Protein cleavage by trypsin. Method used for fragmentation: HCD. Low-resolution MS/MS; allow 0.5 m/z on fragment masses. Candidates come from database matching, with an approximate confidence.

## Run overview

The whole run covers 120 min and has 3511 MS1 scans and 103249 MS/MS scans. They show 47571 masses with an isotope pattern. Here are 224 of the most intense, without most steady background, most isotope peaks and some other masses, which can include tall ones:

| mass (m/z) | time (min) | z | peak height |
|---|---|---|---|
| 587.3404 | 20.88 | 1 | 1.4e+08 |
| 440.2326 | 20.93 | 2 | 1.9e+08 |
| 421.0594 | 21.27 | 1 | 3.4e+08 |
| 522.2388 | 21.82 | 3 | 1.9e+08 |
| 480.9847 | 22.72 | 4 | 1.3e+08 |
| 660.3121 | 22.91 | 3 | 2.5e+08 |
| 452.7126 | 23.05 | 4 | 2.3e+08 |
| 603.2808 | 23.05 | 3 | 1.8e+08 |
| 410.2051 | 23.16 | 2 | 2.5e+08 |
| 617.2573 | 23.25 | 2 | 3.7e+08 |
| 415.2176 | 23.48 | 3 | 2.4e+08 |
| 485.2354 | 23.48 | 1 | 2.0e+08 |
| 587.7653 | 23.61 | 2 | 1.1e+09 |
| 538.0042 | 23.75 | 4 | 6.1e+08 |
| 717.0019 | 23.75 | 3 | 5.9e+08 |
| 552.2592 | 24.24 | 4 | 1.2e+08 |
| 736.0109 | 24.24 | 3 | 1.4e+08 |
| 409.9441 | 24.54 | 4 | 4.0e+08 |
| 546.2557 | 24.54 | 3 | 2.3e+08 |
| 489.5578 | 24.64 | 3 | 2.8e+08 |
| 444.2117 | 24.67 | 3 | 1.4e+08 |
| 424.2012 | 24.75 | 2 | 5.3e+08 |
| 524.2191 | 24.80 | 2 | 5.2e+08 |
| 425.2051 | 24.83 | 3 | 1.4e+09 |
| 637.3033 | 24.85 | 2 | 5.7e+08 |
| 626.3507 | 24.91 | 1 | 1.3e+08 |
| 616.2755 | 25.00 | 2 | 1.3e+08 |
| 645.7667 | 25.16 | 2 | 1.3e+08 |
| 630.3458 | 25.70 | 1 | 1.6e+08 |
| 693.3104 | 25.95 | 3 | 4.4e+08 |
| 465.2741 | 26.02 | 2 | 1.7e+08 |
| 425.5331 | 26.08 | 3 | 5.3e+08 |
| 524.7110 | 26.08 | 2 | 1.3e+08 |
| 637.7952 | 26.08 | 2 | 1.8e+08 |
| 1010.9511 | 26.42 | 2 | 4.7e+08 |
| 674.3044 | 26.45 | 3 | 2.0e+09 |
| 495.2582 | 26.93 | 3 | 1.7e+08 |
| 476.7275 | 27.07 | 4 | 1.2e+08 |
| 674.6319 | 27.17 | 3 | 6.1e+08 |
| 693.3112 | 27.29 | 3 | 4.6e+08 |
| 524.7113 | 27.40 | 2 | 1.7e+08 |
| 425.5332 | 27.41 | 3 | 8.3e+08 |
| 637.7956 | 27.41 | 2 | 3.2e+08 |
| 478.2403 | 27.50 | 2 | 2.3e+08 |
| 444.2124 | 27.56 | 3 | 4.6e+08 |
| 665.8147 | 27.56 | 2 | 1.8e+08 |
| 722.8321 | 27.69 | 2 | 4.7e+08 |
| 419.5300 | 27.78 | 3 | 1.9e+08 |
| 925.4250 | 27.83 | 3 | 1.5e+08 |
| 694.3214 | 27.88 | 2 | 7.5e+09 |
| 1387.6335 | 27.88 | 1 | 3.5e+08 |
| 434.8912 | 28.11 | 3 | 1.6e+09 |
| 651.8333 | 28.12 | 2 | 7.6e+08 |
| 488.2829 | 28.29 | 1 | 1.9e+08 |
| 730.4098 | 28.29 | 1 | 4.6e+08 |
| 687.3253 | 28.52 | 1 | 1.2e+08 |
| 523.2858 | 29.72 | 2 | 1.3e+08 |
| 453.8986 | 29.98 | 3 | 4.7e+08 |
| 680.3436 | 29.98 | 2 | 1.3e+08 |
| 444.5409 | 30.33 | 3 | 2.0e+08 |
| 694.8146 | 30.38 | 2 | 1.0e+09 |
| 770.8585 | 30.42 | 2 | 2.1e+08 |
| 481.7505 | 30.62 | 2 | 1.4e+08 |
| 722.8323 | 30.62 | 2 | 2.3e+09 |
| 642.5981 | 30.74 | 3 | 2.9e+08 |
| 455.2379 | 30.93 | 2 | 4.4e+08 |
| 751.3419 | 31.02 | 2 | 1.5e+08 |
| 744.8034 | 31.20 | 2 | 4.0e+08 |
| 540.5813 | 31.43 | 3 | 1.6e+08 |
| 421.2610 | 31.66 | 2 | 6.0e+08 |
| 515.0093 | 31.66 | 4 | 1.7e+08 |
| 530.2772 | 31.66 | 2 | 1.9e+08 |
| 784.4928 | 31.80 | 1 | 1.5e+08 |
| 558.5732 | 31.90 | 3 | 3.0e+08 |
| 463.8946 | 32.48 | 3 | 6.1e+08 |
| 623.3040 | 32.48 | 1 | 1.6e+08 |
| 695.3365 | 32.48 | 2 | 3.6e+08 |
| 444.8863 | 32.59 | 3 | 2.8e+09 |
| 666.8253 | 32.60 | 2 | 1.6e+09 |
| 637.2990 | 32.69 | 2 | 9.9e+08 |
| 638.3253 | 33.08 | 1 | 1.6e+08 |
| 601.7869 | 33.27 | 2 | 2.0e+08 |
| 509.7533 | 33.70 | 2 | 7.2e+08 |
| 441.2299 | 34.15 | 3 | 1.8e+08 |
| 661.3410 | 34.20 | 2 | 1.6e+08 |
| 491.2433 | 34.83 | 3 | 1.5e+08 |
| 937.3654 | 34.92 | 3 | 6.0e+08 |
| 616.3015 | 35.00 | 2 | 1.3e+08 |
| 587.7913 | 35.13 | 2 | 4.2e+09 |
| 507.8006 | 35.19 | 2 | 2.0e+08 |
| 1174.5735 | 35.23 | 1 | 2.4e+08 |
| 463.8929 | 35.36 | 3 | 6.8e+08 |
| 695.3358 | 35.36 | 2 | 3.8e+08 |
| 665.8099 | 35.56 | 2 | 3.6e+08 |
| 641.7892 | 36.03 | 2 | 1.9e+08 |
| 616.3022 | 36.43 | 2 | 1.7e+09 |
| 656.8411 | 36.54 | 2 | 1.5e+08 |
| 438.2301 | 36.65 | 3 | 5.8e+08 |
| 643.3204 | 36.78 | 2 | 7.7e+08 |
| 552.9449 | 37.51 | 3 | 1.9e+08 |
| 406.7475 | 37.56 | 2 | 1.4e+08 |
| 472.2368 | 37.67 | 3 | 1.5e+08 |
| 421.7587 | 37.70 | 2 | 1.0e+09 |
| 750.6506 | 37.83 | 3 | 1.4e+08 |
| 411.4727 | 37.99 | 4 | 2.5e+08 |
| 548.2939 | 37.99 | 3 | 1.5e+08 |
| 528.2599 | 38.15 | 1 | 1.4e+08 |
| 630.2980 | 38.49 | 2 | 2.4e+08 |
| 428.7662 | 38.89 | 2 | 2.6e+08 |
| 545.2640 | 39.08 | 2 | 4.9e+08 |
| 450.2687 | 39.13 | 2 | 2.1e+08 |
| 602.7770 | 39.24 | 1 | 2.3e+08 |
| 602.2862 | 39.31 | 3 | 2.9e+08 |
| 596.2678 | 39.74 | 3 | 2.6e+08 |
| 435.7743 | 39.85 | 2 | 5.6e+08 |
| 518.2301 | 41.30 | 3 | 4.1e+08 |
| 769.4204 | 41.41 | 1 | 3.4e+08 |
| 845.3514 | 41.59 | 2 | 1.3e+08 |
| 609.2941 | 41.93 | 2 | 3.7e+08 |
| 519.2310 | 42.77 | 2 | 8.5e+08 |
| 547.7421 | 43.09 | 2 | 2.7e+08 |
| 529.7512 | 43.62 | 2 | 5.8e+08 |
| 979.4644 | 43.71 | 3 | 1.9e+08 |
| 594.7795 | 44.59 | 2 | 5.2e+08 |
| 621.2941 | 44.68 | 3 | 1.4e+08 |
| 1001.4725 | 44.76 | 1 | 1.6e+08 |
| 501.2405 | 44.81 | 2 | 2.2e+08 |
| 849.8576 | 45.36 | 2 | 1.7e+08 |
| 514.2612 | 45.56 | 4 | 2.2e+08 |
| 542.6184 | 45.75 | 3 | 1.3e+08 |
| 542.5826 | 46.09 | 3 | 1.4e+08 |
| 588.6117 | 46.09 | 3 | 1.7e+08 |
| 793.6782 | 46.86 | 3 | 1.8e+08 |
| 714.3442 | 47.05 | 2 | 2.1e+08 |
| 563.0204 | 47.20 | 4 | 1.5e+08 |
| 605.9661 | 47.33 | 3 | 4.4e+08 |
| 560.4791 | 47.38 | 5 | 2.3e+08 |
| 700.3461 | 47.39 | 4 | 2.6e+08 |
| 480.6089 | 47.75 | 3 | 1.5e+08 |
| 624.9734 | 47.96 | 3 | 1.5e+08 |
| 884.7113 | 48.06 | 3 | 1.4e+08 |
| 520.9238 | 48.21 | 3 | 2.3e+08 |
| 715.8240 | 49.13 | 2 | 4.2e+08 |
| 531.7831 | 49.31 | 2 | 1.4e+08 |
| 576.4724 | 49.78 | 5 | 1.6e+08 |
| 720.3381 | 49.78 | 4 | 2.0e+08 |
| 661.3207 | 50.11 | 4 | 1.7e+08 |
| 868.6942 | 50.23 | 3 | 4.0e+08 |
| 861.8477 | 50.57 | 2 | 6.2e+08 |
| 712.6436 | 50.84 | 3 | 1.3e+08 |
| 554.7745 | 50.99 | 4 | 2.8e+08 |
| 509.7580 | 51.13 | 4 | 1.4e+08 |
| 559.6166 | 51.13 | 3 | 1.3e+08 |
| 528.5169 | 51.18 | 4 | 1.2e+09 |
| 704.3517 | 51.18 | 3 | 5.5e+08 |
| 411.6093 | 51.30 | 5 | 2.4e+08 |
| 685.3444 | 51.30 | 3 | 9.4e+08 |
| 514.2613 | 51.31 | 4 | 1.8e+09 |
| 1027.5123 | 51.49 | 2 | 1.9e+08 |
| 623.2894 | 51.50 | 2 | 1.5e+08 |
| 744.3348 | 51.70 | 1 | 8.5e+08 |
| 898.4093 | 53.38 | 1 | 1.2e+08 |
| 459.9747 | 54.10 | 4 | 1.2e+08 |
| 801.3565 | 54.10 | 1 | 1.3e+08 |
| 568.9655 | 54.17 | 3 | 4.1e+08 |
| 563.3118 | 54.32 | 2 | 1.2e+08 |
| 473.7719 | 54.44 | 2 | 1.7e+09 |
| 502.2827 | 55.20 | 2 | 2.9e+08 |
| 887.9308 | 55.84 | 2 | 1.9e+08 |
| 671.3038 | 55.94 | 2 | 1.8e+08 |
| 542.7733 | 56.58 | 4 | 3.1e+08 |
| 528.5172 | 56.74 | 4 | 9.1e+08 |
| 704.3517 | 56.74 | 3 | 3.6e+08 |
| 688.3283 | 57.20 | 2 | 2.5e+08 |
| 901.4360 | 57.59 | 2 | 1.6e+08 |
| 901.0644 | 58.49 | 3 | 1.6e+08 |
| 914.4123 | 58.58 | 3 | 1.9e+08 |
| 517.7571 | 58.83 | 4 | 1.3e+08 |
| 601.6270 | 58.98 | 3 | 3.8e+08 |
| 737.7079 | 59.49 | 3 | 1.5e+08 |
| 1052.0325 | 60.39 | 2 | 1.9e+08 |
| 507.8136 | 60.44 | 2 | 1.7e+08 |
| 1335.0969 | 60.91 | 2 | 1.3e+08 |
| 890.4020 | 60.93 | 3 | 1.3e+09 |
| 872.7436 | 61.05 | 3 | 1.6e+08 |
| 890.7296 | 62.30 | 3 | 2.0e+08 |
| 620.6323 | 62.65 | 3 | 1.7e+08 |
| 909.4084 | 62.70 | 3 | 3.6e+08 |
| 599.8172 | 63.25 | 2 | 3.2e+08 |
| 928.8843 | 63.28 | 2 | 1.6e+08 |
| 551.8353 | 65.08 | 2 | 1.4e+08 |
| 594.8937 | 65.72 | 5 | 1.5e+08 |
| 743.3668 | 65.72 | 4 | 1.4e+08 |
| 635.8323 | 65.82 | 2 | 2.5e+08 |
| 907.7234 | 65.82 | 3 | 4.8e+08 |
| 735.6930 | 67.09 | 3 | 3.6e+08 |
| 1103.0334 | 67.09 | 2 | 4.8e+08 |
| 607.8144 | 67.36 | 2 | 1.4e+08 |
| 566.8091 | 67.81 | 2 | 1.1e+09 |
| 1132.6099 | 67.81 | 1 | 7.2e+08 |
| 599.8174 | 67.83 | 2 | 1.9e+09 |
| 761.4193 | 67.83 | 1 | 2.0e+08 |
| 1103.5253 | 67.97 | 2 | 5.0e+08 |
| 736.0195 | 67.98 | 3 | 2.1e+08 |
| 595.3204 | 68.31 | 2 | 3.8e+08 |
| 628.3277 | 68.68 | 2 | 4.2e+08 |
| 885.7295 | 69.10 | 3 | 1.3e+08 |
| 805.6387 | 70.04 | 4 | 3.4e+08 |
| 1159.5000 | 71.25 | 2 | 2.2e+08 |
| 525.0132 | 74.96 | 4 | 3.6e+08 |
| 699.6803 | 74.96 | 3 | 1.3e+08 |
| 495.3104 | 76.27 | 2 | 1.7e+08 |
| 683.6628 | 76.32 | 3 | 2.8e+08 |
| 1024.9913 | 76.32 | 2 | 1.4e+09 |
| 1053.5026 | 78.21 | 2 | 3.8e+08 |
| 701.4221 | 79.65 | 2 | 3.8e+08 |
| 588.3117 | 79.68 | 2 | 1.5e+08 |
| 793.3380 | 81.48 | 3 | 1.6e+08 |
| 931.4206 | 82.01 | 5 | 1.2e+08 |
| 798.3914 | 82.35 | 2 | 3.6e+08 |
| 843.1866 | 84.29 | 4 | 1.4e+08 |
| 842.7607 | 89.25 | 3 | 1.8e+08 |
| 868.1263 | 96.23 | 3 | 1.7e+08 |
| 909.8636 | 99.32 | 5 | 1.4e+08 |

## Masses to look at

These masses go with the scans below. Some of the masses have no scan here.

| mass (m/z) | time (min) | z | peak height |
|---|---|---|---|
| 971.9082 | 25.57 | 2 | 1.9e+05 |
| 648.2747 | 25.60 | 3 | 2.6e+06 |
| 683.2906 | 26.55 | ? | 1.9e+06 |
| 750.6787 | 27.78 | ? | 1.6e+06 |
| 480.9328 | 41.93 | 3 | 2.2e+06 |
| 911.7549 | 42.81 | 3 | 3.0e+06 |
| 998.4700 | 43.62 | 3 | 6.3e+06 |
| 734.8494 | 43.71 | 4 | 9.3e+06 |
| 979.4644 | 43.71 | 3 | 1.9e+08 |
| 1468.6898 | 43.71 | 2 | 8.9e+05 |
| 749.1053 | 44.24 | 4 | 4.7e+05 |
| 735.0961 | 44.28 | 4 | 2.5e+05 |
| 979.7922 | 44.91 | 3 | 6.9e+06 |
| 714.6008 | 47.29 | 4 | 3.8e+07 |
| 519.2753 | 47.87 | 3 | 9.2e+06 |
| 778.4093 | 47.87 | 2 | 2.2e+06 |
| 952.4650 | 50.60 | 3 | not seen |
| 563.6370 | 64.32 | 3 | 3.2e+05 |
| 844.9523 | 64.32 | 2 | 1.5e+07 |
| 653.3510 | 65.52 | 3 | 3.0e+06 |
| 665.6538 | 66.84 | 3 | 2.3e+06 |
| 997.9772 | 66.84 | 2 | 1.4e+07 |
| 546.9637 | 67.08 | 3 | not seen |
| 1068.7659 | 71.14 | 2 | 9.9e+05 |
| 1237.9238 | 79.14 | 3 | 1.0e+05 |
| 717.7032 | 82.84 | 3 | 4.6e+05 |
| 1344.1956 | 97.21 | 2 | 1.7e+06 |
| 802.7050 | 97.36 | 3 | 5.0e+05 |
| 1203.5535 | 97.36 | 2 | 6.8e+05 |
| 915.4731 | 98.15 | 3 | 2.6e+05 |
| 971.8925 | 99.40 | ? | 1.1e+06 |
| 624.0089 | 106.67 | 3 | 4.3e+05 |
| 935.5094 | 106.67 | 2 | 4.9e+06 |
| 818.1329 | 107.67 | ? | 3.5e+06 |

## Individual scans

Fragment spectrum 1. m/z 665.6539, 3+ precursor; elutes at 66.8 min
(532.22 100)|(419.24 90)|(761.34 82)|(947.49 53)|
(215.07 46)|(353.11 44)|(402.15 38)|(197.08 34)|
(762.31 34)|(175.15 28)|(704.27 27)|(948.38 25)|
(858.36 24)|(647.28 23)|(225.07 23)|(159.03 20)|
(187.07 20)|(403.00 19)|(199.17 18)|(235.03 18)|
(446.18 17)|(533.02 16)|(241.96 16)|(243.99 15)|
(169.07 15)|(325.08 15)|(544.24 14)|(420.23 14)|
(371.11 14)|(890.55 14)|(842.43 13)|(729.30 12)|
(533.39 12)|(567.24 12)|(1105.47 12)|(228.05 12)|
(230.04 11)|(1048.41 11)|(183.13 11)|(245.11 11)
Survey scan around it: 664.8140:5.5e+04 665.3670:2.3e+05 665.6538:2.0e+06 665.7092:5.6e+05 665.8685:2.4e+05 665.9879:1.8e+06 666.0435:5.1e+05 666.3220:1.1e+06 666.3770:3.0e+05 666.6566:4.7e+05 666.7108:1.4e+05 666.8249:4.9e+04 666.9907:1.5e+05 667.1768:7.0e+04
Interpreted peaks:
175.15: y1
419.24: y3
532.22: y4
647.28: y5
704.27: y6
761.34: y7
371.11: b3
402.15: y3-NH3
225.07: b2-H2O
567.24: b5-H2O
215.07: a2
353.11: b3-H2O or y6 2+
544.24: b11-H2O 2+ or y11-H2O 2+
890.55: y8 or b8
947.49: y9 or b9
1048.41: y10 or b10
1105.47: y11 or b11
420.23: y3 iso1
762.31: y7 iso1
Peptide call: ELQVDFGTGTGEGGDIPFR - 99%

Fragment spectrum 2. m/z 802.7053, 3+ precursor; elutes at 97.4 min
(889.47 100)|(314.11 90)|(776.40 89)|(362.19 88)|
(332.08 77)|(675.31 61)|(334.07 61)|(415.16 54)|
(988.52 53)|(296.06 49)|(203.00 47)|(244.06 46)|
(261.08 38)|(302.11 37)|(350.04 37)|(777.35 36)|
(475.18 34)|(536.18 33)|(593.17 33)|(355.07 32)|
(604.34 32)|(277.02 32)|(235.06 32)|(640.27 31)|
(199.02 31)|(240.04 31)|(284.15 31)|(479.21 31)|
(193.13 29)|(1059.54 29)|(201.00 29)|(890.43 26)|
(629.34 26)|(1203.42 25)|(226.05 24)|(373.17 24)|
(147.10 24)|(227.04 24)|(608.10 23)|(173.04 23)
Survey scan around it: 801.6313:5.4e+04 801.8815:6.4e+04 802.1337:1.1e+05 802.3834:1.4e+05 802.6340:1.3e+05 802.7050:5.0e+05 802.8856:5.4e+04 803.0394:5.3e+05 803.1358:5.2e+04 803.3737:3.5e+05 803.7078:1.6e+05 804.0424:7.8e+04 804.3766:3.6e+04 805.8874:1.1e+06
Interpreted peaks:
147.10: y1
261.08: y2
362.19: y3
475.18: y4
604.34: y5
675.31: y6
776.40: y7
889.47: y8
988.52: y9
1059.54: y10
332.08: b3
479.21: b4
608.10: b5
199.02: b2-H2O
314.11: b3-H2O
777.35: y7 iso1
890.43: y8 iso1
Peptide call: [Acetyl]-SSDFEGYEQDFAVLTAEITNK - 99%

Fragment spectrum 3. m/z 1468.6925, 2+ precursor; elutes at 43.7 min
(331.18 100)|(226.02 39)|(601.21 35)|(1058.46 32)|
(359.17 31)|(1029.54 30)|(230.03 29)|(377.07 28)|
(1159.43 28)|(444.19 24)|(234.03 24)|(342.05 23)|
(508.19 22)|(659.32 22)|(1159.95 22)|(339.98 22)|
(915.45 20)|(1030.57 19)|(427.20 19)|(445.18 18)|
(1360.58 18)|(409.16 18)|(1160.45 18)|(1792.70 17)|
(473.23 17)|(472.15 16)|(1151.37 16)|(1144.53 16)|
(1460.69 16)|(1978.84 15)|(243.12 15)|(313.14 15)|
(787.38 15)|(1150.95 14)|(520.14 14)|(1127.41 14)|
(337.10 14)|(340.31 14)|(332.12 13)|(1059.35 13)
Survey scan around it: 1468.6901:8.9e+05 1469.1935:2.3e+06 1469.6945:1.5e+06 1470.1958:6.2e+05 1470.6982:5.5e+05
Interpreted peaks:
234.03: y2
331.18: y3
444.19: y4
659.32: y6
787.38: y7
915.45: y8
1029.54: y9
1360.58: y12
1978.84: y18
1159.43: y21 2+
230.03: b2
377.07: b3
313.14: y3-H2O
427.20: y4-NH3
359.17: b3-H2O
472.15: b4-H2O
473.23: b4-NH3
601.21: b5-H2O
1127.41: b10-NH3 or y10-NH3
1144.53: y10 or b10
1792.70: y16 or b16
1030.57: y9 iso1
Peptide call: QTFLEPQNSVSSEETDDNKQNTLPSK - 99%

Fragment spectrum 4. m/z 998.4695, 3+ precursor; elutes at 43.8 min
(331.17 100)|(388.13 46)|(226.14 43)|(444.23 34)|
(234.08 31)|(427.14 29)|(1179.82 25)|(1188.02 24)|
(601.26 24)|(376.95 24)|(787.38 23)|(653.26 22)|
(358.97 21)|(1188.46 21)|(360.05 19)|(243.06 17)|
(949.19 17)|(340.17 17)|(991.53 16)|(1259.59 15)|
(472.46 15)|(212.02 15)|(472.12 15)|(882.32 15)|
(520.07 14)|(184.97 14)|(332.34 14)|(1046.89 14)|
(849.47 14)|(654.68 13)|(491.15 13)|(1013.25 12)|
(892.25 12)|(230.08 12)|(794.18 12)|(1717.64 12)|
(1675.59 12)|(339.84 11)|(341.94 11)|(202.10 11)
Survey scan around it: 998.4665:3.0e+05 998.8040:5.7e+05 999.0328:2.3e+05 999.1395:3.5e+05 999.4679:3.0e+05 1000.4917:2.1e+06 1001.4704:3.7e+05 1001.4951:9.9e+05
Interpreted peaks:
234.08: y2
331.17: y3
444.23: y4
787.38: y7
1259.59: y11
1675.59: y14
882.32: y15 2+
1188.02: y21 2+
230.08: b2
427.14: y4-NH3
212.02: b2-H2O
472.12: b4-H2O
601.26: b5-H2O
202.10: a2
Peptide call: QTFLEPQNSVSSEE[Carbamidomethyl]TDDNKQNTLPSK - 15% or QTFLEPQNSVSSE[Carbamidomethyl]ETDDNKQNTLPSK - 15%

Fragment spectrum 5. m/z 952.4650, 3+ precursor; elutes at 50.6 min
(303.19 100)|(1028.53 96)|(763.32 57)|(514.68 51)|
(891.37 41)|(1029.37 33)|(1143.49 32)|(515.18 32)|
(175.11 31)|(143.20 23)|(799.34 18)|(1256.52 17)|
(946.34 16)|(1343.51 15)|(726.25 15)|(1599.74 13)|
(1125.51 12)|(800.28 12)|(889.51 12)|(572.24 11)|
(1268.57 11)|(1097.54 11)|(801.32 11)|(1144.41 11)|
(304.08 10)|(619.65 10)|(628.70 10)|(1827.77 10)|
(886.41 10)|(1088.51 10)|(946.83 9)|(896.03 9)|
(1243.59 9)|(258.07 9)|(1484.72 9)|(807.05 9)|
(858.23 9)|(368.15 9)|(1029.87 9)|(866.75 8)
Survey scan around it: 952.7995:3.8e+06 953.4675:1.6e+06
Interpreted peaks: no ion series assigned
Peptide call: no reliable match

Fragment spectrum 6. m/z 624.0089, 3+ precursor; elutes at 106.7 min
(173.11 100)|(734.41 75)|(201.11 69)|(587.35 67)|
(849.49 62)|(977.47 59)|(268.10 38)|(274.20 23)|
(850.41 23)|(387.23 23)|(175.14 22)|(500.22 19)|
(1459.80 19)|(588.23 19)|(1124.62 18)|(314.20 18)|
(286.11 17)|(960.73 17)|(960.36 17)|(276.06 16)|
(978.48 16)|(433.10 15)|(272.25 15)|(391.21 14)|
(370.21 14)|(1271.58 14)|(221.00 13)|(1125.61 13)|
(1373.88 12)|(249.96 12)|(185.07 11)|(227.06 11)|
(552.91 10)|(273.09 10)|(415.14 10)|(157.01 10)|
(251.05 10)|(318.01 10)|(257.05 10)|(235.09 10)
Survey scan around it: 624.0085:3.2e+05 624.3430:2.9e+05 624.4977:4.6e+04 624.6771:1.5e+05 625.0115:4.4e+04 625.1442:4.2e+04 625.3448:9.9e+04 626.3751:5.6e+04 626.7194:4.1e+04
Interpreted peaks:
175.14: y1
274.20: y2
387.23: y3
500.22: y4
587.35: y5
734.41: y6
849.49: y7
977.47: y8
1124.62: y9
1271.58: y10
1459.80: y12
201.11: b2
314.20: b3
157.01: y1-H2O
257.05: y2-NH3
370.21: y3-NH3
173.11: a2
286.11: a3
588.23: y5 iso1
850.41: y7 iso1
978.48: y8 iso1
1125.61: y9 iso1
Peptide call: SLLPSTFFQDFSLLVR - 99%

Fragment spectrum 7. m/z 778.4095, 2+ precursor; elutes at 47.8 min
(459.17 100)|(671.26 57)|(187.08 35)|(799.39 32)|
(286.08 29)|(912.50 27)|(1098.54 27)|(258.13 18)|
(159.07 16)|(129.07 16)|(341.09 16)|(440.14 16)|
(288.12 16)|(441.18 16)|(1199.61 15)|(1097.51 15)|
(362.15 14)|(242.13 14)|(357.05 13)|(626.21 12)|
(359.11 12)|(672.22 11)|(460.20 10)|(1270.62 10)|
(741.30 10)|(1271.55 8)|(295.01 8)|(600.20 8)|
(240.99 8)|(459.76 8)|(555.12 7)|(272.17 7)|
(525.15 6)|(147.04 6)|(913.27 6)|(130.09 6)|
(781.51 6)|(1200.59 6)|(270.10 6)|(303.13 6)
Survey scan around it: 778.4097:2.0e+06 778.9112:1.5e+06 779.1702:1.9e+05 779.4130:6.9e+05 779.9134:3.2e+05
Interpreted peaks:
147.04: y1
362.15: y3
459.17: y4
671.26: y6
799.39: y7
912.50: y8
1098.54: y9
1199.61: y10
600.20: y10 2+
1270.62: y11
187.08: b2
286.08: b3
357.05: b4
1097.51: b10
129.07: y1-H2O
781.51: y7-H2O
440.14: b5-H2O
626.21: b6-H2O
258.13: a3 or y2-NH3
672.22: y6 iso1
1200.59: y10 iso1
1271.55: y11 iso1
Peptide call: DAVATWLKPDPSQK - 99%

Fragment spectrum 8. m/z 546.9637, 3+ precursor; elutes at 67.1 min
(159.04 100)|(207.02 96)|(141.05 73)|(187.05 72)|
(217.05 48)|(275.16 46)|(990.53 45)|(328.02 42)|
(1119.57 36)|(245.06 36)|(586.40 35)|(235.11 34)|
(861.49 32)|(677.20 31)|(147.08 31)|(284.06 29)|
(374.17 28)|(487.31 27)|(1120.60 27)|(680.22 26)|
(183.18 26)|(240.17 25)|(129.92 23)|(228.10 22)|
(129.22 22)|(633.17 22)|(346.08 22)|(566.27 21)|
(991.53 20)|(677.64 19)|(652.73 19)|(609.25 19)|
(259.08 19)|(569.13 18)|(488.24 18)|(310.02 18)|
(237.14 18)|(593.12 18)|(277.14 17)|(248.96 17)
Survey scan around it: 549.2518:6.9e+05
Interpreted peaks:
147.08: y1
275.16: y2
374.17: y3
487.31: y4
586.40: y5
861.49: y7
990.53: y8
1119.57: y9
677.20: y11 2+
187.05: b2
633.17: b11 2+
159.04: a2
991.53: y8 iso1
1120.60: y9 iso1
Peptide call: GEVSFEEFQVLVKK - 99%

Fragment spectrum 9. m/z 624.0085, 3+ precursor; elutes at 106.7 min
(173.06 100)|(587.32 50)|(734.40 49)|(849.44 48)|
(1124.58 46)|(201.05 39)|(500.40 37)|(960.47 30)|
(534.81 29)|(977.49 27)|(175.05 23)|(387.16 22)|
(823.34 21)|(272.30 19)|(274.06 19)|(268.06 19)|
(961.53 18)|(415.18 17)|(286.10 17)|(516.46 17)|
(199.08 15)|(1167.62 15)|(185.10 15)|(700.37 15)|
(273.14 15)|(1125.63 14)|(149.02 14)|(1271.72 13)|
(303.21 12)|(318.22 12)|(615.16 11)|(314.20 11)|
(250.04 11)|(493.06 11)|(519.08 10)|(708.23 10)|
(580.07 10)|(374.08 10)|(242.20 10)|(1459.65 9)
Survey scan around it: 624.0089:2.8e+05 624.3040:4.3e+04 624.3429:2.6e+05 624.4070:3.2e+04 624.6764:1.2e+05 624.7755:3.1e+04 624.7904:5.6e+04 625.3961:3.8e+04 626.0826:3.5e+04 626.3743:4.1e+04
Same precursor as scan 6 and at about the same time. Shared peaks include scan 6's y4, y5, y6, y7, y8, y9, y10 and y12.
Interpreted peaks:
175.05: y1
274.06: y2
387.16: y3
500.40: y4
587.32: y5
734.40: y6
849.44: y7
977.49: y8
1124.58: y9
1271.72: y10
1459.65: y12
201.05: b2
314.20: b3
960.47: y8-NH3
173.06: a2
286.10: a3
961.53: y8-NH3 iso1
1125.63: y9 iso1
Peptide call: SLLPSTFFQDFSLLVR - 99%

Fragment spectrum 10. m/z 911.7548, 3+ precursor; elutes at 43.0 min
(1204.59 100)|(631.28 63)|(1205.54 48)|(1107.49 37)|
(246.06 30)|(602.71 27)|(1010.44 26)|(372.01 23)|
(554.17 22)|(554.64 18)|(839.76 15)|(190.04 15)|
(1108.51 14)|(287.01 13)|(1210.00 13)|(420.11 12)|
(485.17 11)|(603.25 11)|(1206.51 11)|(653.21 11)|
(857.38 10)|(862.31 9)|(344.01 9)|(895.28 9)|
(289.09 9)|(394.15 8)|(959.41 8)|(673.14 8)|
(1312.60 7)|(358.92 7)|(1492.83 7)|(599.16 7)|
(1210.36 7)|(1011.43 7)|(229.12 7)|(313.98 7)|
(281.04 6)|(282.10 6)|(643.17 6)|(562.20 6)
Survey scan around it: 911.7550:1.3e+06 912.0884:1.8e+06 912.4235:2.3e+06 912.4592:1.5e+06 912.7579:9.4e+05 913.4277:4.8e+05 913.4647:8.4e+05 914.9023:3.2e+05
Interpreted peaks:
246.06: y2
643.17: y7
1107.49: y13
554.64: y13 2+
1204.59: y14
602.71: y14 2+
1492.83: y16
1210.00: y25 2+
839.76: y26 3+
673.14: b5
862.31: b15 2+
229.12: y2-NH3
344.01: y3-NH3
895.28: y11-H2O
394.15: b3-H2O
190.04: a1
287.01: a2
1010.44: y12 or b19 2+
1108.51: y13 iso1
1205.54: y14 iso1
Peptide call: [Carbamidomethyl]-C[Carbamidomethyl]PPC[Carbamidomethyl]TPESLAAC[Carbamidomethyl]KPPPGAAAGPAGDAR - 30%

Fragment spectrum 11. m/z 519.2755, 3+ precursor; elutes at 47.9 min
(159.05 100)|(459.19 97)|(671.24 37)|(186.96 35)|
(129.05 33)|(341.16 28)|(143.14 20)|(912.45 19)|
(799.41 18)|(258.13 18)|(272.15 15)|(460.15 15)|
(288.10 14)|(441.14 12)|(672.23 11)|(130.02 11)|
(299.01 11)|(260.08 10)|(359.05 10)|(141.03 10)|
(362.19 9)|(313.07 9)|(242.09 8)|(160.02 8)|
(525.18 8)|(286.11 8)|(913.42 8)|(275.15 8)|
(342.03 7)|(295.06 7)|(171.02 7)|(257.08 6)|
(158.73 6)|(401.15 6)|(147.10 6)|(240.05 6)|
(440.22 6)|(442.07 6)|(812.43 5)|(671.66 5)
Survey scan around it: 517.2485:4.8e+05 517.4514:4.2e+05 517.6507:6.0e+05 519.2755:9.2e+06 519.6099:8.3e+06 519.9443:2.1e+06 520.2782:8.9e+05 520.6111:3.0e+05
Same neutral mass as scan 7, in a different charge state and at about the same time. Recurring here: scan 7's b2, b3, y1, y3, y4, y6, y7 and y8.
Interpreted peaks:
147.10: y1
275.15: y2
362.19: y3
459.19: y4
288.10: y5 2+
671.24: y6
799.41: y7
912.45: y8
186.96: b2
286.11: b3
129.05: y1-H2O
257.08: y2-H2O
440.22: b5-H2O
258.13: a3 or y2-NH3
441.14: y4-H2O or b5-NH3
159.05: immonium W
460.15: y4 iso1
913.42: y8 iso1
Peptide call: DAVATWLKPDPSQK - 99%

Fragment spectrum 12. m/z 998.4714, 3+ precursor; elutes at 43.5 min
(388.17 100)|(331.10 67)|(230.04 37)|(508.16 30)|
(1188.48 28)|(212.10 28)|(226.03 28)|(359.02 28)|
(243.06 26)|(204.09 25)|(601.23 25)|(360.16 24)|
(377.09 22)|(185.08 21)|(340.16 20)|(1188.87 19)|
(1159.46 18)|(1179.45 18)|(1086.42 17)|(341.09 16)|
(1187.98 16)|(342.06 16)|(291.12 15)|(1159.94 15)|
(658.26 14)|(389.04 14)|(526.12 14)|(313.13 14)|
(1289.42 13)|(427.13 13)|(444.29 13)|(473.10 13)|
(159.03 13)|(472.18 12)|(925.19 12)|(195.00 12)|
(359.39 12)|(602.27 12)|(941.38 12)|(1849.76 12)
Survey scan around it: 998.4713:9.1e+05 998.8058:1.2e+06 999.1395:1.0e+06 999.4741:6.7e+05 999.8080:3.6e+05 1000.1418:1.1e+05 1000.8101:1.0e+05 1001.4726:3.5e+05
Interpreted peaks: no ion series assigned
Peptide call: no peptide assigned

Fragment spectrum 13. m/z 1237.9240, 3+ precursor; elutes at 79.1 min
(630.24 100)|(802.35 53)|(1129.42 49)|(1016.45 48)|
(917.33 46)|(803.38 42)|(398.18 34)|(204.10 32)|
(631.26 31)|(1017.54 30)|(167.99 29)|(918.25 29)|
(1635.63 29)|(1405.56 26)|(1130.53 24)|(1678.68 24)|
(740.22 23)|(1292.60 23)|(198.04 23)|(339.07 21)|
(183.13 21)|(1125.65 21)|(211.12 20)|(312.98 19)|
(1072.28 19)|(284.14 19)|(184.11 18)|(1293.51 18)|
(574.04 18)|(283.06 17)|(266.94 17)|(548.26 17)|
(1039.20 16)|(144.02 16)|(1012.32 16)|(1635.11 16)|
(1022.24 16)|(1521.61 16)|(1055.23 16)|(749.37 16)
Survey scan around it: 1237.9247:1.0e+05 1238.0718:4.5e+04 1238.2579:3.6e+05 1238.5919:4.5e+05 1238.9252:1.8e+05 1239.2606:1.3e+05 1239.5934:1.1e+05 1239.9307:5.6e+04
Interpreted peaks:
630.24: y6
802.35: y8
917.33: y9
1016.45: y10
1292.60: y12
1405.56: y13
1678.68: y16
1635.63: y30 2+
198.04: b3-H2O
1129.42: y11 or y21 2+
1521.61: y28-NH3 2+ or y28-H2O 2+
631.26: y6 iso1
918.25: y9 iso1
1293.51: y12 iso1
Peptide call: GTGLNPLQFDNPAELHVDDTGDIYIVDGDGGLNNR - 90%

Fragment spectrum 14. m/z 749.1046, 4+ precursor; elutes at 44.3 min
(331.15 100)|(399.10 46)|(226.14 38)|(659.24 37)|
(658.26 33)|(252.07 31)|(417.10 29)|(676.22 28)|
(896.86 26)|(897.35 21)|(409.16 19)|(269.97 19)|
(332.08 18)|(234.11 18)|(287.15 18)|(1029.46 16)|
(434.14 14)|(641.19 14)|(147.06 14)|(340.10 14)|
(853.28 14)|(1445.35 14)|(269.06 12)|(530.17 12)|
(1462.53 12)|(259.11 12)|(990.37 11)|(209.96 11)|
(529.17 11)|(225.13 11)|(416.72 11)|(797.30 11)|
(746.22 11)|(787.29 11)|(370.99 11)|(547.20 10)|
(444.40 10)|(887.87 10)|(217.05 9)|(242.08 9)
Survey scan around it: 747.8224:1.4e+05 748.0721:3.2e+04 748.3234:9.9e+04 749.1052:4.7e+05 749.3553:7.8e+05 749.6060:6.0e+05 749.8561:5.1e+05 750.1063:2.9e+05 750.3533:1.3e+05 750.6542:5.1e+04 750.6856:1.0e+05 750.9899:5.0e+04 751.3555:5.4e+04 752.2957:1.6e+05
Relative to scan 3, this peptide measures about 57.02 Da heavier. Shared peaks include that scan's y2, y3, y4, y6, y7 and y9. Shifted by that mass: scan 3's b2 to 287.15, b3 to 434.14.
Interpreted peaks:
147.06: y1
234.11: y2
331.15: y3
444.40: y4
659.24: y6
787.29: y7
1029.46: y9
853.28: y15 2+
896.86: y16 2+
990.37: y18 2+
287.15: b2
434.14: b3
547.20: b4
676.22: b5
217.05: y2-NH3
887.87: y16-H2O 2+
269.06: b2-H2O
269.97: b2-NH3
417.10: b3-NH3
529.17: b4-H2O
530.17: b4-NH3
658.26: b5-H2O
259.11: a2
Peptide call: [Carbamidomethyl]-QTFLEPQNSVSSEETDDNKQNTLPSK - 70%

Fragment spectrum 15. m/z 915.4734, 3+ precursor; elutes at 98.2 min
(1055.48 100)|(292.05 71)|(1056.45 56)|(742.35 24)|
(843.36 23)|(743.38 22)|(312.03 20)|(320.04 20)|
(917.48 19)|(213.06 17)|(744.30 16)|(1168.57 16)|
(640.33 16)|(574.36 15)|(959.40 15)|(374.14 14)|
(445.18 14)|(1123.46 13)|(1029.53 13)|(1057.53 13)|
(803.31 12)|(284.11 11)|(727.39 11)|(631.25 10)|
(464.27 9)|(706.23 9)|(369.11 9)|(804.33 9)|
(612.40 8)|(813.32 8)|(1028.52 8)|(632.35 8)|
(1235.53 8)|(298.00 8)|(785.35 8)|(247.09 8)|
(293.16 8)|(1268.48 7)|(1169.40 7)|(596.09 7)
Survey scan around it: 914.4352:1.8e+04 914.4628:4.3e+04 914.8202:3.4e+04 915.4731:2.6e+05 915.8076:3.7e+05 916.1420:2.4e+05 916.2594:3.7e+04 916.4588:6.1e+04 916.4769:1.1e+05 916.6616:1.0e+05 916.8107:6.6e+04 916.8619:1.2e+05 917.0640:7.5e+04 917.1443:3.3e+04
Interpreted peaks:
374.14: y4
445.18: y5
574.36: y6
742.35: y8
843.36: y9
1055.48: y11
1168.57: y12
320.04: b2
631.25: b5
959.40: b9
1235.53: b11
813.32: b7-H2O
292.05: a2
1056.45: y11 iso1
1169.40: y12 iso1
Peptide call: [Carbamidomethyl]-DFPDVLSGAYIIEVIPDTPAEAGGLK - 20% or D[Carbamidomethyl]FPDVLSGAYIIEVIPDTPAEAGGLK - 10%

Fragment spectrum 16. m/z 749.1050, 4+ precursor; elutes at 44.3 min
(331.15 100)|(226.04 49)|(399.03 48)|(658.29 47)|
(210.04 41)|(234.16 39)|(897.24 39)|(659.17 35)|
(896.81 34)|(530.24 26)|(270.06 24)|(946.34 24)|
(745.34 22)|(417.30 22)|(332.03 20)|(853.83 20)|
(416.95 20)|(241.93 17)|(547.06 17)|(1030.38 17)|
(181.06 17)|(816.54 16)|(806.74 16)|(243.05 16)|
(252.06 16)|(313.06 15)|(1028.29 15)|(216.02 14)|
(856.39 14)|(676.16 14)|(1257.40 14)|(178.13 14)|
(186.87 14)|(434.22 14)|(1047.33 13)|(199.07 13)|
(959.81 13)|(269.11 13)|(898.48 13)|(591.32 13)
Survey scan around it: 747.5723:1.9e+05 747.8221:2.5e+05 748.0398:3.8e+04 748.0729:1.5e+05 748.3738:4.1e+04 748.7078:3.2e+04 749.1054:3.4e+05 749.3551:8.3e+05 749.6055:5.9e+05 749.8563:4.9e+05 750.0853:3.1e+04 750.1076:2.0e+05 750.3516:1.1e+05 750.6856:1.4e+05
Interpreted peaks:
234.16: y2
331.15: y3
853.83: y15 2+
897.24: y16 2+
946.34: y17 2+
1047.33: y19 2+
816.54: y22 3+
434.22: b3
547.06: b4
676.16: b5
216.02: y2-H2O
313.06: y3-H2O
269.11: b2-H2O
270.06: b2-NH3
416.95: b3-NH3
530.24: b4-NH3
658.29: b5-H2O
745.34: y13 2+ or a6
Peptide call: [Carbamidomethyl]-QTFLEPQNSVSSEETDDNKQNTLPSK - 35%

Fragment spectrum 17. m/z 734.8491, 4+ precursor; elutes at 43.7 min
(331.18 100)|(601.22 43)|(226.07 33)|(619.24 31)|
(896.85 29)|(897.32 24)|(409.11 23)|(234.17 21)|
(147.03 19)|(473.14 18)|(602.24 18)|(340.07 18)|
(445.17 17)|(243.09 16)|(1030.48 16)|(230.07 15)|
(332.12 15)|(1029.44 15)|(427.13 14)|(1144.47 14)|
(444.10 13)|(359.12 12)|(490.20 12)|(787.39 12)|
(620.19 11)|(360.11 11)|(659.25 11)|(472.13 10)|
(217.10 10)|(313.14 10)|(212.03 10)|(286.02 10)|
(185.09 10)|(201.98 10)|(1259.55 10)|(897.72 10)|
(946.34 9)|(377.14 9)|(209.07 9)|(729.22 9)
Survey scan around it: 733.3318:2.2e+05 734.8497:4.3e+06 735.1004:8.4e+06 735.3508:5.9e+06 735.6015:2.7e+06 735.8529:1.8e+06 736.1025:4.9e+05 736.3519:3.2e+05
The same neutral mass as scan 3, in a different charge state and at about the same time. Recurring here: scan 3's b2, b3, y2, y3, y4, y6, y7 and y9.
Interpreted peaks:
147.03: y1
234.17: y2
331.18: y3
444.10: y4
659.25: y6
787.39: y7
1029.44: y9
1259.55: y11
946.34: y17 2+
230.07: b2
377.14: b3
490.20: b4
619.24: b5
217.10: y2-NH3
313.14: y3-H2O
427.13: y4-NH3
212.03: b2-H2O
359.12: b3-H2O
472.13: b4-H2O
473.14: b4-NH3
601.22: b5-H2O
201.98: a2
896.85: y16 2+ or b16 2+
1144.47: b10 or y10
620.19: b5 iso1
Peptide call: QTFLEPQNSVSSEETDDNKQNTLPSK - 99%

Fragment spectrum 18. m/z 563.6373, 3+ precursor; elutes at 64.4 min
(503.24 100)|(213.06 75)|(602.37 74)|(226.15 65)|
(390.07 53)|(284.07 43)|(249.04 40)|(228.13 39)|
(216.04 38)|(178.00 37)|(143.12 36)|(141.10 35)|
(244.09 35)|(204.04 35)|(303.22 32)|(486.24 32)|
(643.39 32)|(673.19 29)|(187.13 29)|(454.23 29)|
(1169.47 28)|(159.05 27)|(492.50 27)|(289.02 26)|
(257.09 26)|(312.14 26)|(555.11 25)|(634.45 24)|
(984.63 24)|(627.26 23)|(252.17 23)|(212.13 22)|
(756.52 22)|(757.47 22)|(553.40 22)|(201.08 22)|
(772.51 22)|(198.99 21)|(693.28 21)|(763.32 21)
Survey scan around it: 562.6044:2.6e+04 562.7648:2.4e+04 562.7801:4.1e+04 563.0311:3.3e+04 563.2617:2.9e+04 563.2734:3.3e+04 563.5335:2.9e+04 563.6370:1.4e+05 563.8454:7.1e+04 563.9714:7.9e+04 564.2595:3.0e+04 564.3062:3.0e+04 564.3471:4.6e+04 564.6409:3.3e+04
Interpreted peaks:
289.02: y3
390.07: y4
503.24: y5
252.17: y5 2+
602.37: y6
673.19: y7
772.51: y8
984.63: y10
492.50: y10 2+
1169.47: y13
244.09: b3
634.45: b7
216.04: a3
Peptide call: GSVYIGGAPDVAVLTGGR - 99%

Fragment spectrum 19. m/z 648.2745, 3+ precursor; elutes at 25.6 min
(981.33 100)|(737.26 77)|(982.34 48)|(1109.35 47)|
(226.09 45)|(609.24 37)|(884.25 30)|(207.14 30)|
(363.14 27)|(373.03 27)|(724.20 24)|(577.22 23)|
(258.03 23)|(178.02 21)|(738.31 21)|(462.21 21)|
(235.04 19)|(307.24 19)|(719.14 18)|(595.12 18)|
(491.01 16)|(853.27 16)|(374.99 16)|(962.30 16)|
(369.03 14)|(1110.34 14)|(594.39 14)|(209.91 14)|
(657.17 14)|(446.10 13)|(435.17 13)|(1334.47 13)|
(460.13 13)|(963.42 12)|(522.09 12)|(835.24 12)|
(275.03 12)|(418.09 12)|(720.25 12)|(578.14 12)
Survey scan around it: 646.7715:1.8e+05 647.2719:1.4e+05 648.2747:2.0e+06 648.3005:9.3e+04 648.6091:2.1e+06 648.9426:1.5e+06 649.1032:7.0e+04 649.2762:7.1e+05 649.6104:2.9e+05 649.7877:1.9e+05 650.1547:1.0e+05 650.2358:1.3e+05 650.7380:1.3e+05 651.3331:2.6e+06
Interpreted peaks:
435.17: y3
522.09: y4
609.24: y5
724.20: y6
884.25: y7
981.33: y8
491.01: y8 2+
1109.35: y9
363.14: b3
462.21: b4
577.22: b5
737.26: b6
369.03: b6 2+
962.30: b8
1334.47: b11
275.03: b2-NH3
418.09: y3-NH3 or b7 2+
738.31: b6 iso1
963.42: b8 iso1
982.34: y8 iso1
1110.34: y9 iso1
Peptide call: KYAVDC[Carbamidomethyl]PQPC[Carbamidomethyl]DSSQC[Carbamidomethyl]K - 99%

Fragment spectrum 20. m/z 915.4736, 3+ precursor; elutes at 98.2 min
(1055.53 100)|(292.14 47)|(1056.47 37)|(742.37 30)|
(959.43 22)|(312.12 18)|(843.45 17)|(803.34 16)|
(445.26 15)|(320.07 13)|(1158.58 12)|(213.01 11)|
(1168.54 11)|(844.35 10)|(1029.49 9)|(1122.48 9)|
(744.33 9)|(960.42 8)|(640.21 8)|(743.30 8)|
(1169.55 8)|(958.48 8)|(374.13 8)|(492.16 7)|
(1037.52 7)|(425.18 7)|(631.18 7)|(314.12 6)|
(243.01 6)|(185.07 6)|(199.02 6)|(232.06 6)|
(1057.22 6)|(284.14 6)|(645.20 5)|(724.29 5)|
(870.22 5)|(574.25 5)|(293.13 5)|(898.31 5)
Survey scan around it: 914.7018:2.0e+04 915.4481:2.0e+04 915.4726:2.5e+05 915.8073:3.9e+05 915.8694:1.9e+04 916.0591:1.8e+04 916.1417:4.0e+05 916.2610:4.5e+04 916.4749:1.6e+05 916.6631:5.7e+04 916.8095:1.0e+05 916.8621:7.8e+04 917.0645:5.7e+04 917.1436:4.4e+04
Interpreted peaks:
374.13: y4
445.26: y5
574.25: y6
645.20: y7
742.37: y8
843.45: y9
958.48: y10
1055.53: y11
1168.54: y12
320.07: b2
631.18: b5
744.33: b6
959.43: b9
1122.48: b10
724.29: y8-H2O
1037.52: y11-H2O
292.14: a2
743.30: y8 iso1
844.35: y9 iso1
960.42: b9 iso1
1056.47: y11 iso1
1169.55: y12 iso1
Peptide call: [Carbamidomethyl]-DFPDVLSGAYIIEVIPDTPAEAGGLK - 50% or [Carbamidomethyl]-DFPDVISGAYIIEVIPDTPAEAGGLK - 10% or D[Carbamidomethyl]FPDVLSGAYIIEVIPDTPAEAGGLK - 10%

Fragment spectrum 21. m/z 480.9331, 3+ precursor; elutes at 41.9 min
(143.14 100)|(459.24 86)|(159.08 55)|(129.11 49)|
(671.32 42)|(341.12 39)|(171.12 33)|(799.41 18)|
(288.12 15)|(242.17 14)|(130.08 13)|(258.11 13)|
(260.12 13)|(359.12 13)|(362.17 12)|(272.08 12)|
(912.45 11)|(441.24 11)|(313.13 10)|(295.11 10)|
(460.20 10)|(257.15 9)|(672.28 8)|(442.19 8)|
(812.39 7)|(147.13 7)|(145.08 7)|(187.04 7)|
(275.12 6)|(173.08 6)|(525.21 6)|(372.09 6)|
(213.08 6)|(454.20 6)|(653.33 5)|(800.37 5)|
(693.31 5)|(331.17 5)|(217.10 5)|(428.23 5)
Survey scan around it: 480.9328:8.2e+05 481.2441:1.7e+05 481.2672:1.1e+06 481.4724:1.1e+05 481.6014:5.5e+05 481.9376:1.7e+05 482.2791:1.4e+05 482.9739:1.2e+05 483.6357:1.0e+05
Against scan 7, the neutral mass is about 115.03 Da lighter. Shared peaks include that scan's y1, y3, y4, y6, y7 and y8. Shifted by that mass: that scan's b3 to 171.12 (b2 here), b4 to 242.17 (b3 here).
Interpreted peaks:
147.13: y1
275.12: y2
362.17: y3
459.24: y4
288.12: y5 2+
671.32: y6
799.41: y7
912.45: y8
171.12: b2
242.17: b3
129.11: y1-H2O
257.15: y2-H2O
258.11: y2-NH3
441.24: y4-H2O
653.33: y6-H2O
143.14: a2
313.13: b6-H2O 2+ or b6-NH3 2+
159.08: immonium W
460.20: y4 iso1
672.28: y6 iso1
800.37: y7 iso1
Peptide call: AVATWLKPDPSQK - 99%

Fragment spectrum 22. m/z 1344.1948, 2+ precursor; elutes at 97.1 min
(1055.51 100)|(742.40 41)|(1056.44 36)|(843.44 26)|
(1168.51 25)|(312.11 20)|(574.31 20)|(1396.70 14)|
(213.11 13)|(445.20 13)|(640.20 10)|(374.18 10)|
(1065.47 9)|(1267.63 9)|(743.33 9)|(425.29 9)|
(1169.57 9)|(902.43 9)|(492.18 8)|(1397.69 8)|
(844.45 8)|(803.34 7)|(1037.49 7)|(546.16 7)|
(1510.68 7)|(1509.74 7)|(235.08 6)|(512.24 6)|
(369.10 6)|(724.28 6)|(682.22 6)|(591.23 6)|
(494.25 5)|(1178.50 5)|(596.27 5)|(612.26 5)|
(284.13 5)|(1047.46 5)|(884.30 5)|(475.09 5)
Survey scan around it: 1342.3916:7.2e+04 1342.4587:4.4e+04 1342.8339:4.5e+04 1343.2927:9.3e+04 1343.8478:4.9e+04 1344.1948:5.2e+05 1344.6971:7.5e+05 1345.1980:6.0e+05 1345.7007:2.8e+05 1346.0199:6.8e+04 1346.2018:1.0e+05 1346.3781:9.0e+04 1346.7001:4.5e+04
Interpreted peaks:
374.18: y4
445.20: y5
742.40: y8
843.44: y9
1055.51: y11
1168.51: y12
1267.63: y13
1396.70: y14
1509.74: y15
475.09: b4
902.43: b9
1065.47: b10
1178.50: b11
724.28: y8-H2O
884.30: b9-H2O
1047.46: b10-H2O
235.08: a2
546.16: a5
803.34: a8
574.31: y6 or b5
743.33: y8 iso1
844.45: y9 iso1
1056.44: y11 iso1
1169.57: y12 iso1
1397.69: y14 iso1
1510.68: y15 iso1
Peptide call: DFPDVLSGAYIIEVIPDTPAEAGGLK - 60% or DFPDVISGAYIIEVIPDTPAEAGGLK - 35%

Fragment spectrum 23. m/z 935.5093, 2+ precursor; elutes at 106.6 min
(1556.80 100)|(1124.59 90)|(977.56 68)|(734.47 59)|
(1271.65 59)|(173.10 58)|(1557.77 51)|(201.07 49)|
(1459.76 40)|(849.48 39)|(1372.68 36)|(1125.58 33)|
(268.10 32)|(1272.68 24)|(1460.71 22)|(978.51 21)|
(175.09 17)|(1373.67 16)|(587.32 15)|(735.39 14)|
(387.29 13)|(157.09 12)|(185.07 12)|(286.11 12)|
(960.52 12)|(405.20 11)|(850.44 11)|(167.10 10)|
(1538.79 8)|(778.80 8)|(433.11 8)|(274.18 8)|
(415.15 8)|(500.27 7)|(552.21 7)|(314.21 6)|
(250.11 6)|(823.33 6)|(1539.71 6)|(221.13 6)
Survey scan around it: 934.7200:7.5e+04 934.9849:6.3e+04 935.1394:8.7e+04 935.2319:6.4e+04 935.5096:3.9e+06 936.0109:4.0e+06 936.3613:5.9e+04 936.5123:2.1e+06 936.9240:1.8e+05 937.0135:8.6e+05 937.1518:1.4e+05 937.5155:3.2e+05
Same neutral mass as scan 9, in a different charge state and at about the same time. Shared peaks include that scan's y4, y5, y6, y7, y8, y9, y10 and y12.
Interpreted peaks:
175.09: y1
274.18: y2
387.29: y3
500.27: y4
587.32: y5
734.47: y6
849.48: y7
977.56: y8
1124.59: y9
1271.65: y10
1372.68: y11
1459.76: y12
1556.80: y13
778.80: y13 2+
201.07: b2
314.21: b3
157.09: y1-H2O
960.52: y8-NH3
1538.79: y13-H2O
173.10: a2
286.11: a3
735.39: y6 iso1
850.44: y7 iso1
978.51: y8 iso1
1125.58: y9 iso1
1272.68: y10 iso1
1373.67: y11 iso1
1460.71: y12 iso1
1557.77: y13 iso1
Peptide call: SLLPSTFFQDFSLLVR - 99%

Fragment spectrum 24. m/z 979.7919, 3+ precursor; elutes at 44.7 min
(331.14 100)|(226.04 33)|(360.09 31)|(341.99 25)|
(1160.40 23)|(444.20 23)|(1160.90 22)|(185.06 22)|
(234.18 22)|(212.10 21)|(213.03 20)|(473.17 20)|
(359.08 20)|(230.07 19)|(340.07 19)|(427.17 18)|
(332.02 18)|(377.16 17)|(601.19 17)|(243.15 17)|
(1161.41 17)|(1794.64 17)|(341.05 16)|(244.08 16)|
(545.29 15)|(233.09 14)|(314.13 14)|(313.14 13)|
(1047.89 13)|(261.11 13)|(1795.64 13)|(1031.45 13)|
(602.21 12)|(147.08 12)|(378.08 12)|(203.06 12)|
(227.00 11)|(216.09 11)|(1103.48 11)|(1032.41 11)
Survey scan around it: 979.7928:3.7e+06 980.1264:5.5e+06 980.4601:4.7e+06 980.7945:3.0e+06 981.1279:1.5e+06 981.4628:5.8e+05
Interpreted peaks:
147.08: y1
234.18: y2
331.14: y3
444.20: y4
545.29: y5
1047.89: y19 2+
1160.40: y21 2+
230.07: b2
377.16: b3
216.09: y2-H2O
313.14: y3-H2O
314.13: y3-NH3
427.17: y4-NH3
212.10: b2-H2O
360.09: b3-NH3
473.17: b4-NH3
601.19: b5-H2O
Peptide call: QTFLEPQNSVSSEETDDNKQN[Deamidated]TLPSK - 35% or QTFLEPQNSVSSEETDDN[Deamidated]KQNTLPSK - 20% or QTFLEPQN[Deamidated]SVSSEETDDNKQNTLPSK - 15% or QTFLEPQNSVSSEETDDNKQ[Deamidated]NTLPSK - 10%

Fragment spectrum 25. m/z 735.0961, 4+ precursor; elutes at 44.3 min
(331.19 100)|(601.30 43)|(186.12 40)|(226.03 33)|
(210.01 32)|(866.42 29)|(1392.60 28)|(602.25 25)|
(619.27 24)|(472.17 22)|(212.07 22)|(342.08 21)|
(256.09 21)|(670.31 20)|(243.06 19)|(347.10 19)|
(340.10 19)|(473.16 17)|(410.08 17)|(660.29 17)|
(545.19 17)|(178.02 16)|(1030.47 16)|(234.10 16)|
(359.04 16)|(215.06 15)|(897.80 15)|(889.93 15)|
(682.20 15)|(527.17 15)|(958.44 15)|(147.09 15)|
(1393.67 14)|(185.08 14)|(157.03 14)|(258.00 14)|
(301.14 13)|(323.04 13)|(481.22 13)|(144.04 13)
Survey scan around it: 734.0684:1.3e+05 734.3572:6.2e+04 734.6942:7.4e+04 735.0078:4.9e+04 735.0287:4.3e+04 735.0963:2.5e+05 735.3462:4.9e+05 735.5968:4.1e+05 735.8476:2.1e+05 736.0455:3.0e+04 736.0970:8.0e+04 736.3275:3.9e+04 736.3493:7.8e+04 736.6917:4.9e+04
Against scan 17, this peptide measures about 0.99 Da heavier. The peaks in common include that scan's b5, y1, y2 and y3.
Interpreted peaks:
147.09: y1
234.10: y2
331.19: y3
545.19: y5
660.29: y6
1030.47: y9
619.27: b5
958.44: b8
212.07: b2-H2O
472.17: b4-H2O
601.30: b5-H2O
Peptide call: QTFLEPQNSVSSEETDDNKQN[Deamidated]TLPSK - 70% or QTFLEPQNSVSSEETDDN[Deamidated]KQNTLPSK - 10%

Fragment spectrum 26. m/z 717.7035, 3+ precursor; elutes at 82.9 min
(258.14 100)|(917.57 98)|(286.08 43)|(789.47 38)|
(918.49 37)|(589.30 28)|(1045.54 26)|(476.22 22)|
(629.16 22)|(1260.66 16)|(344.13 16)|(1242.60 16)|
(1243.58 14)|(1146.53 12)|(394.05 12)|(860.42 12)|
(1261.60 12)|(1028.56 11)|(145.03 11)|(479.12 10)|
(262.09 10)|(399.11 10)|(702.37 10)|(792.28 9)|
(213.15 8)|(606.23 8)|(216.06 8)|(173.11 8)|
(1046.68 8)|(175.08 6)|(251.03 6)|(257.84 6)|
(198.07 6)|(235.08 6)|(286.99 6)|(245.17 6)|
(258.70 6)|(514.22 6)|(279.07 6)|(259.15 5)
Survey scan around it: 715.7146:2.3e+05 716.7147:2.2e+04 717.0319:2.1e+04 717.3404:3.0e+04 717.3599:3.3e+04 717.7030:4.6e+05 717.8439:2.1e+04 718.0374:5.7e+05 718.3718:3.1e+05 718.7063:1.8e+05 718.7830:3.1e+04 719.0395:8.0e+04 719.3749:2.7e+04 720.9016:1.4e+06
Interpreted peaks:
175.08: y1
262.09: y2
476.22: y4
589.30: y5
702.37: y6
789.47: y7
860.42: y8
917.57: y9
1045.54: y10
1146.53: y11
1260.66: y12
173.11: b2
286.08: b3
399.11: b4
514.22: b5
629.16: b6
792.28: b7
245.17: y2-NH3
1028.56: y10-NH3
1242.60: y12-H2O
145.03: a2
258.14: a3
918.49: y9 iso1
1046.68: y10 iso1
1243.58: y12-H2O iso1
1261.60: y12 iso1
Peptide call: GDLLDDYVNTQGASLLTLSR - 99%

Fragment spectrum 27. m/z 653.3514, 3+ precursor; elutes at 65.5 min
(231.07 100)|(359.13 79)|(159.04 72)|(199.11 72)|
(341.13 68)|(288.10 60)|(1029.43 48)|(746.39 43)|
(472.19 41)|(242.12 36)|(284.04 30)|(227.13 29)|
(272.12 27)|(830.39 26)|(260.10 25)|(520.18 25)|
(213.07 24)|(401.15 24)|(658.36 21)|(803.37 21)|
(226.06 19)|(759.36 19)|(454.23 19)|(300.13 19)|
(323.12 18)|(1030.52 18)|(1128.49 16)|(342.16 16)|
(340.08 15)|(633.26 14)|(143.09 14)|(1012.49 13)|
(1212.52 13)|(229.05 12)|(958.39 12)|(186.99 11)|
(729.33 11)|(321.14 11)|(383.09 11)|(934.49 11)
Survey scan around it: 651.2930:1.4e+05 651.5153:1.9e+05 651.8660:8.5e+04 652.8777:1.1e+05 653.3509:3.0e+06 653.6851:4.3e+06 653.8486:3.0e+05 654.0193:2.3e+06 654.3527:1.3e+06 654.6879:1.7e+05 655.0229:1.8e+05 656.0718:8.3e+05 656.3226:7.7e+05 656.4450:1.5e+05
Interpreted peaks:
231.07: y2
359.13: y3
472.19: y4
658.36: y5
759.36: y6
830.39: y7
1212.52: y11
227.13: b2
341.13: b3
746.39: b6
958.39: b8
1029.43: b9
1128.49: b10
213.07: y2-H2O
454.23: y4-H2O
323.12: b3-H2O
729.33: b6-NH3
1012.49: b9-NH3
199.11: a2
159.04: immonium W
1030.52: b9 iso1
Peptide call: LLNNKYPDAVATWLKPD - 99%

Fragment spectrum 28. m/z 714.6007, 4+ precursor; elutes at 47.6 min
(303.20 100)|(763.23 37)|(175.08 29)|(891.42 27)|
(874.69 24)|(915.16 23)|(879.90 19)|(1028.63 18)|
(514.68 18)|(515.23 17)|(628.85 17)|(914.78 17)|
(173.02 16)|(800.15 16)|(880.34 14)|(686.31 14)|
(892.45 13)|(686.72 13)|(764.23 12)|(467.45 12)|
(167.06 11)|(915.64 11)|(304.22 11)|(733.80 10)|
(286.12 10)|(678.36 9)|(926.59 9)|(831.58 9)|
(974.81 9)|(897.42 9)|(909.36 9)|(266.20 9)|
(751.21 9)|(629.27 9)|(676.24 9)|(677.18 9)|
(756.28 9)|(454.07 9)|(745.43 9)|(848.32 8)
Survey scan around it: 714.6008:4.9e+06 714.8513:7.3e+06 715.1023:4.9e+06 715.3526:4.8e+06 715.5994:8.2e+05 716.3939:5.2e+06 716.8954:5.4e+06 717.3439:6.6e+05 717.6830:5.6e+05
Interpreted peaks: no ion series assigned
Peptide call: no peptide assigned

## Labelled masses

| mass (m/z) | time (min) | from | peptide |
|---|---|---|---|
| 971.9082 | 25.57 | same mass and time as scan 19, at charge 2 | KYAVDC[Carbamidomethyl]PQPC[Carbamidomethyl]DSSQC[Carbamidomethyl]K |
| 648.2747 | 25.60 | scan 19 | KYAVDC[Carbamidomethyl]PQPC[Carbamidomethyl]DSSQC[Carbamidomethyl]K |
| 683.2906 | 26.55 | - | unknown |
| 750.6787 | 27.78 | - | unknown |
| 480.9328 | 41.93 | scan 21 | AVATWLKPDPSQK |
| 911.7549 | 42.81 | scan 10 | [Carbamidomethyl]-C[Carbamidomethyl]PPC[Carbamidomethyl]TPESLAAC[Carbamidomethyl]KPPPGAAAGPAGDAR (only a guess) |
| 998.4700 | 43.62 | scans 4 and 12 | QTFLEPQNSVSSEE[Carbamidomethyl]TDDNKQNTLPSK (only a guess) |
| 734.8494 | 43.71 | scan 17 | QTFLEPQNSVSSEETDDNKQNTLPSK |
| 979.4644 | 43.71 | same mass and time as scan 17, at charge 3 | QTFLEPQNSVSSEETDDNKQNTLPSK |
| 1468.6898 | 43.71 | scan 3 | QTFLEPQNSVSSEETDDNKQNTLPSK |
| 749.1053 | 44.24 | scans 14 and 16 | [Carbamidomethyl]-QTFLEPQNSVSSEETDDNKQNTLPSK (uncertain) |
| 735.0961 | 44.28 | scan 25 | QTFLEPQNSVSSEETDDNKQN[Deamidated]TLPSK (uncertain) |
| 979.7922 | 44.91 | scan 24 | QTFLEPQNSVSSEETDDNKQN[Deamidated]TLPSK (only a guess) |
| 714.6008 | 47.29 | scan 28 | unknown |
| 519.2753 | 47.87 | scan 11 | DAVATWLKPDPSQK |
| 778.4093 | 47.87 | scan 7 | DAVATWLKPDPSQK |
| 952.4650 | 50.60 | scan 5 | unknown |
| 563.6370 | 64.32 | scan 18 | GSVYIGGAPDVAVLTGGR |
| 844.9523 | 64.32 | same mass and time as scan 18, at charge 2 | GSVYIGGAPDVAVLTGGR |
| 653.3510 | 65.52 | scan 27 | LLNNKYPDAVATWLKPD |
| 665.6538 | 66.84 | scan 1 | ELQVDFGTGTGEGGDIPFR |
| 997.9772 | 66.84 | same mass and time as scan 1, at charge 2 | ELQVDFGTGTGEGGDIPFR |
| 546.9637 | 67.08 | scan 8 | GEVSFEEFQVLVKK |
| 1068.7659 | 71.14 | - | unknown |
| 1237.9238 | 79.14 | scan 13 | GTGLNPLQFDNPAELHVDDTGDIYIVDGDGGLNNR |
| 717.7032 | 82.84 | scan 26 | GDLLDDYVNTQGASLLTLSR |
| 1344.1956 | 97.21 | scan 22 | DFPDVLSGAYIIEVIPDTPAEAGGLK (I or L uncertain) |
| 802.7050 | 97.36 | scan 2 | [Acetyl]-SSDFEGYEQDFAVLTAEITNK |
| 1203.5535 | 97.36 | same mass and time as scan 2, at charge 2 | [Acetyl]-SSDFEGYEQDFAVLTAEITNK |
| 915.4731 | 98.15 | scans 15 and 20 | [Carbamidomethyl]-DFPDVLSGAYIIEVIPDTPAEAGGLK (uncertain) |
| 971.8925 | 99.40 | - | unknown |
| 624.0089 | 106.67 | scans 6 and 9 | SLLPSTFFQDFSLLVR |
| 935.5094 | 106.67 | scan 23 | SLLPSTFFQDFSLLVR |
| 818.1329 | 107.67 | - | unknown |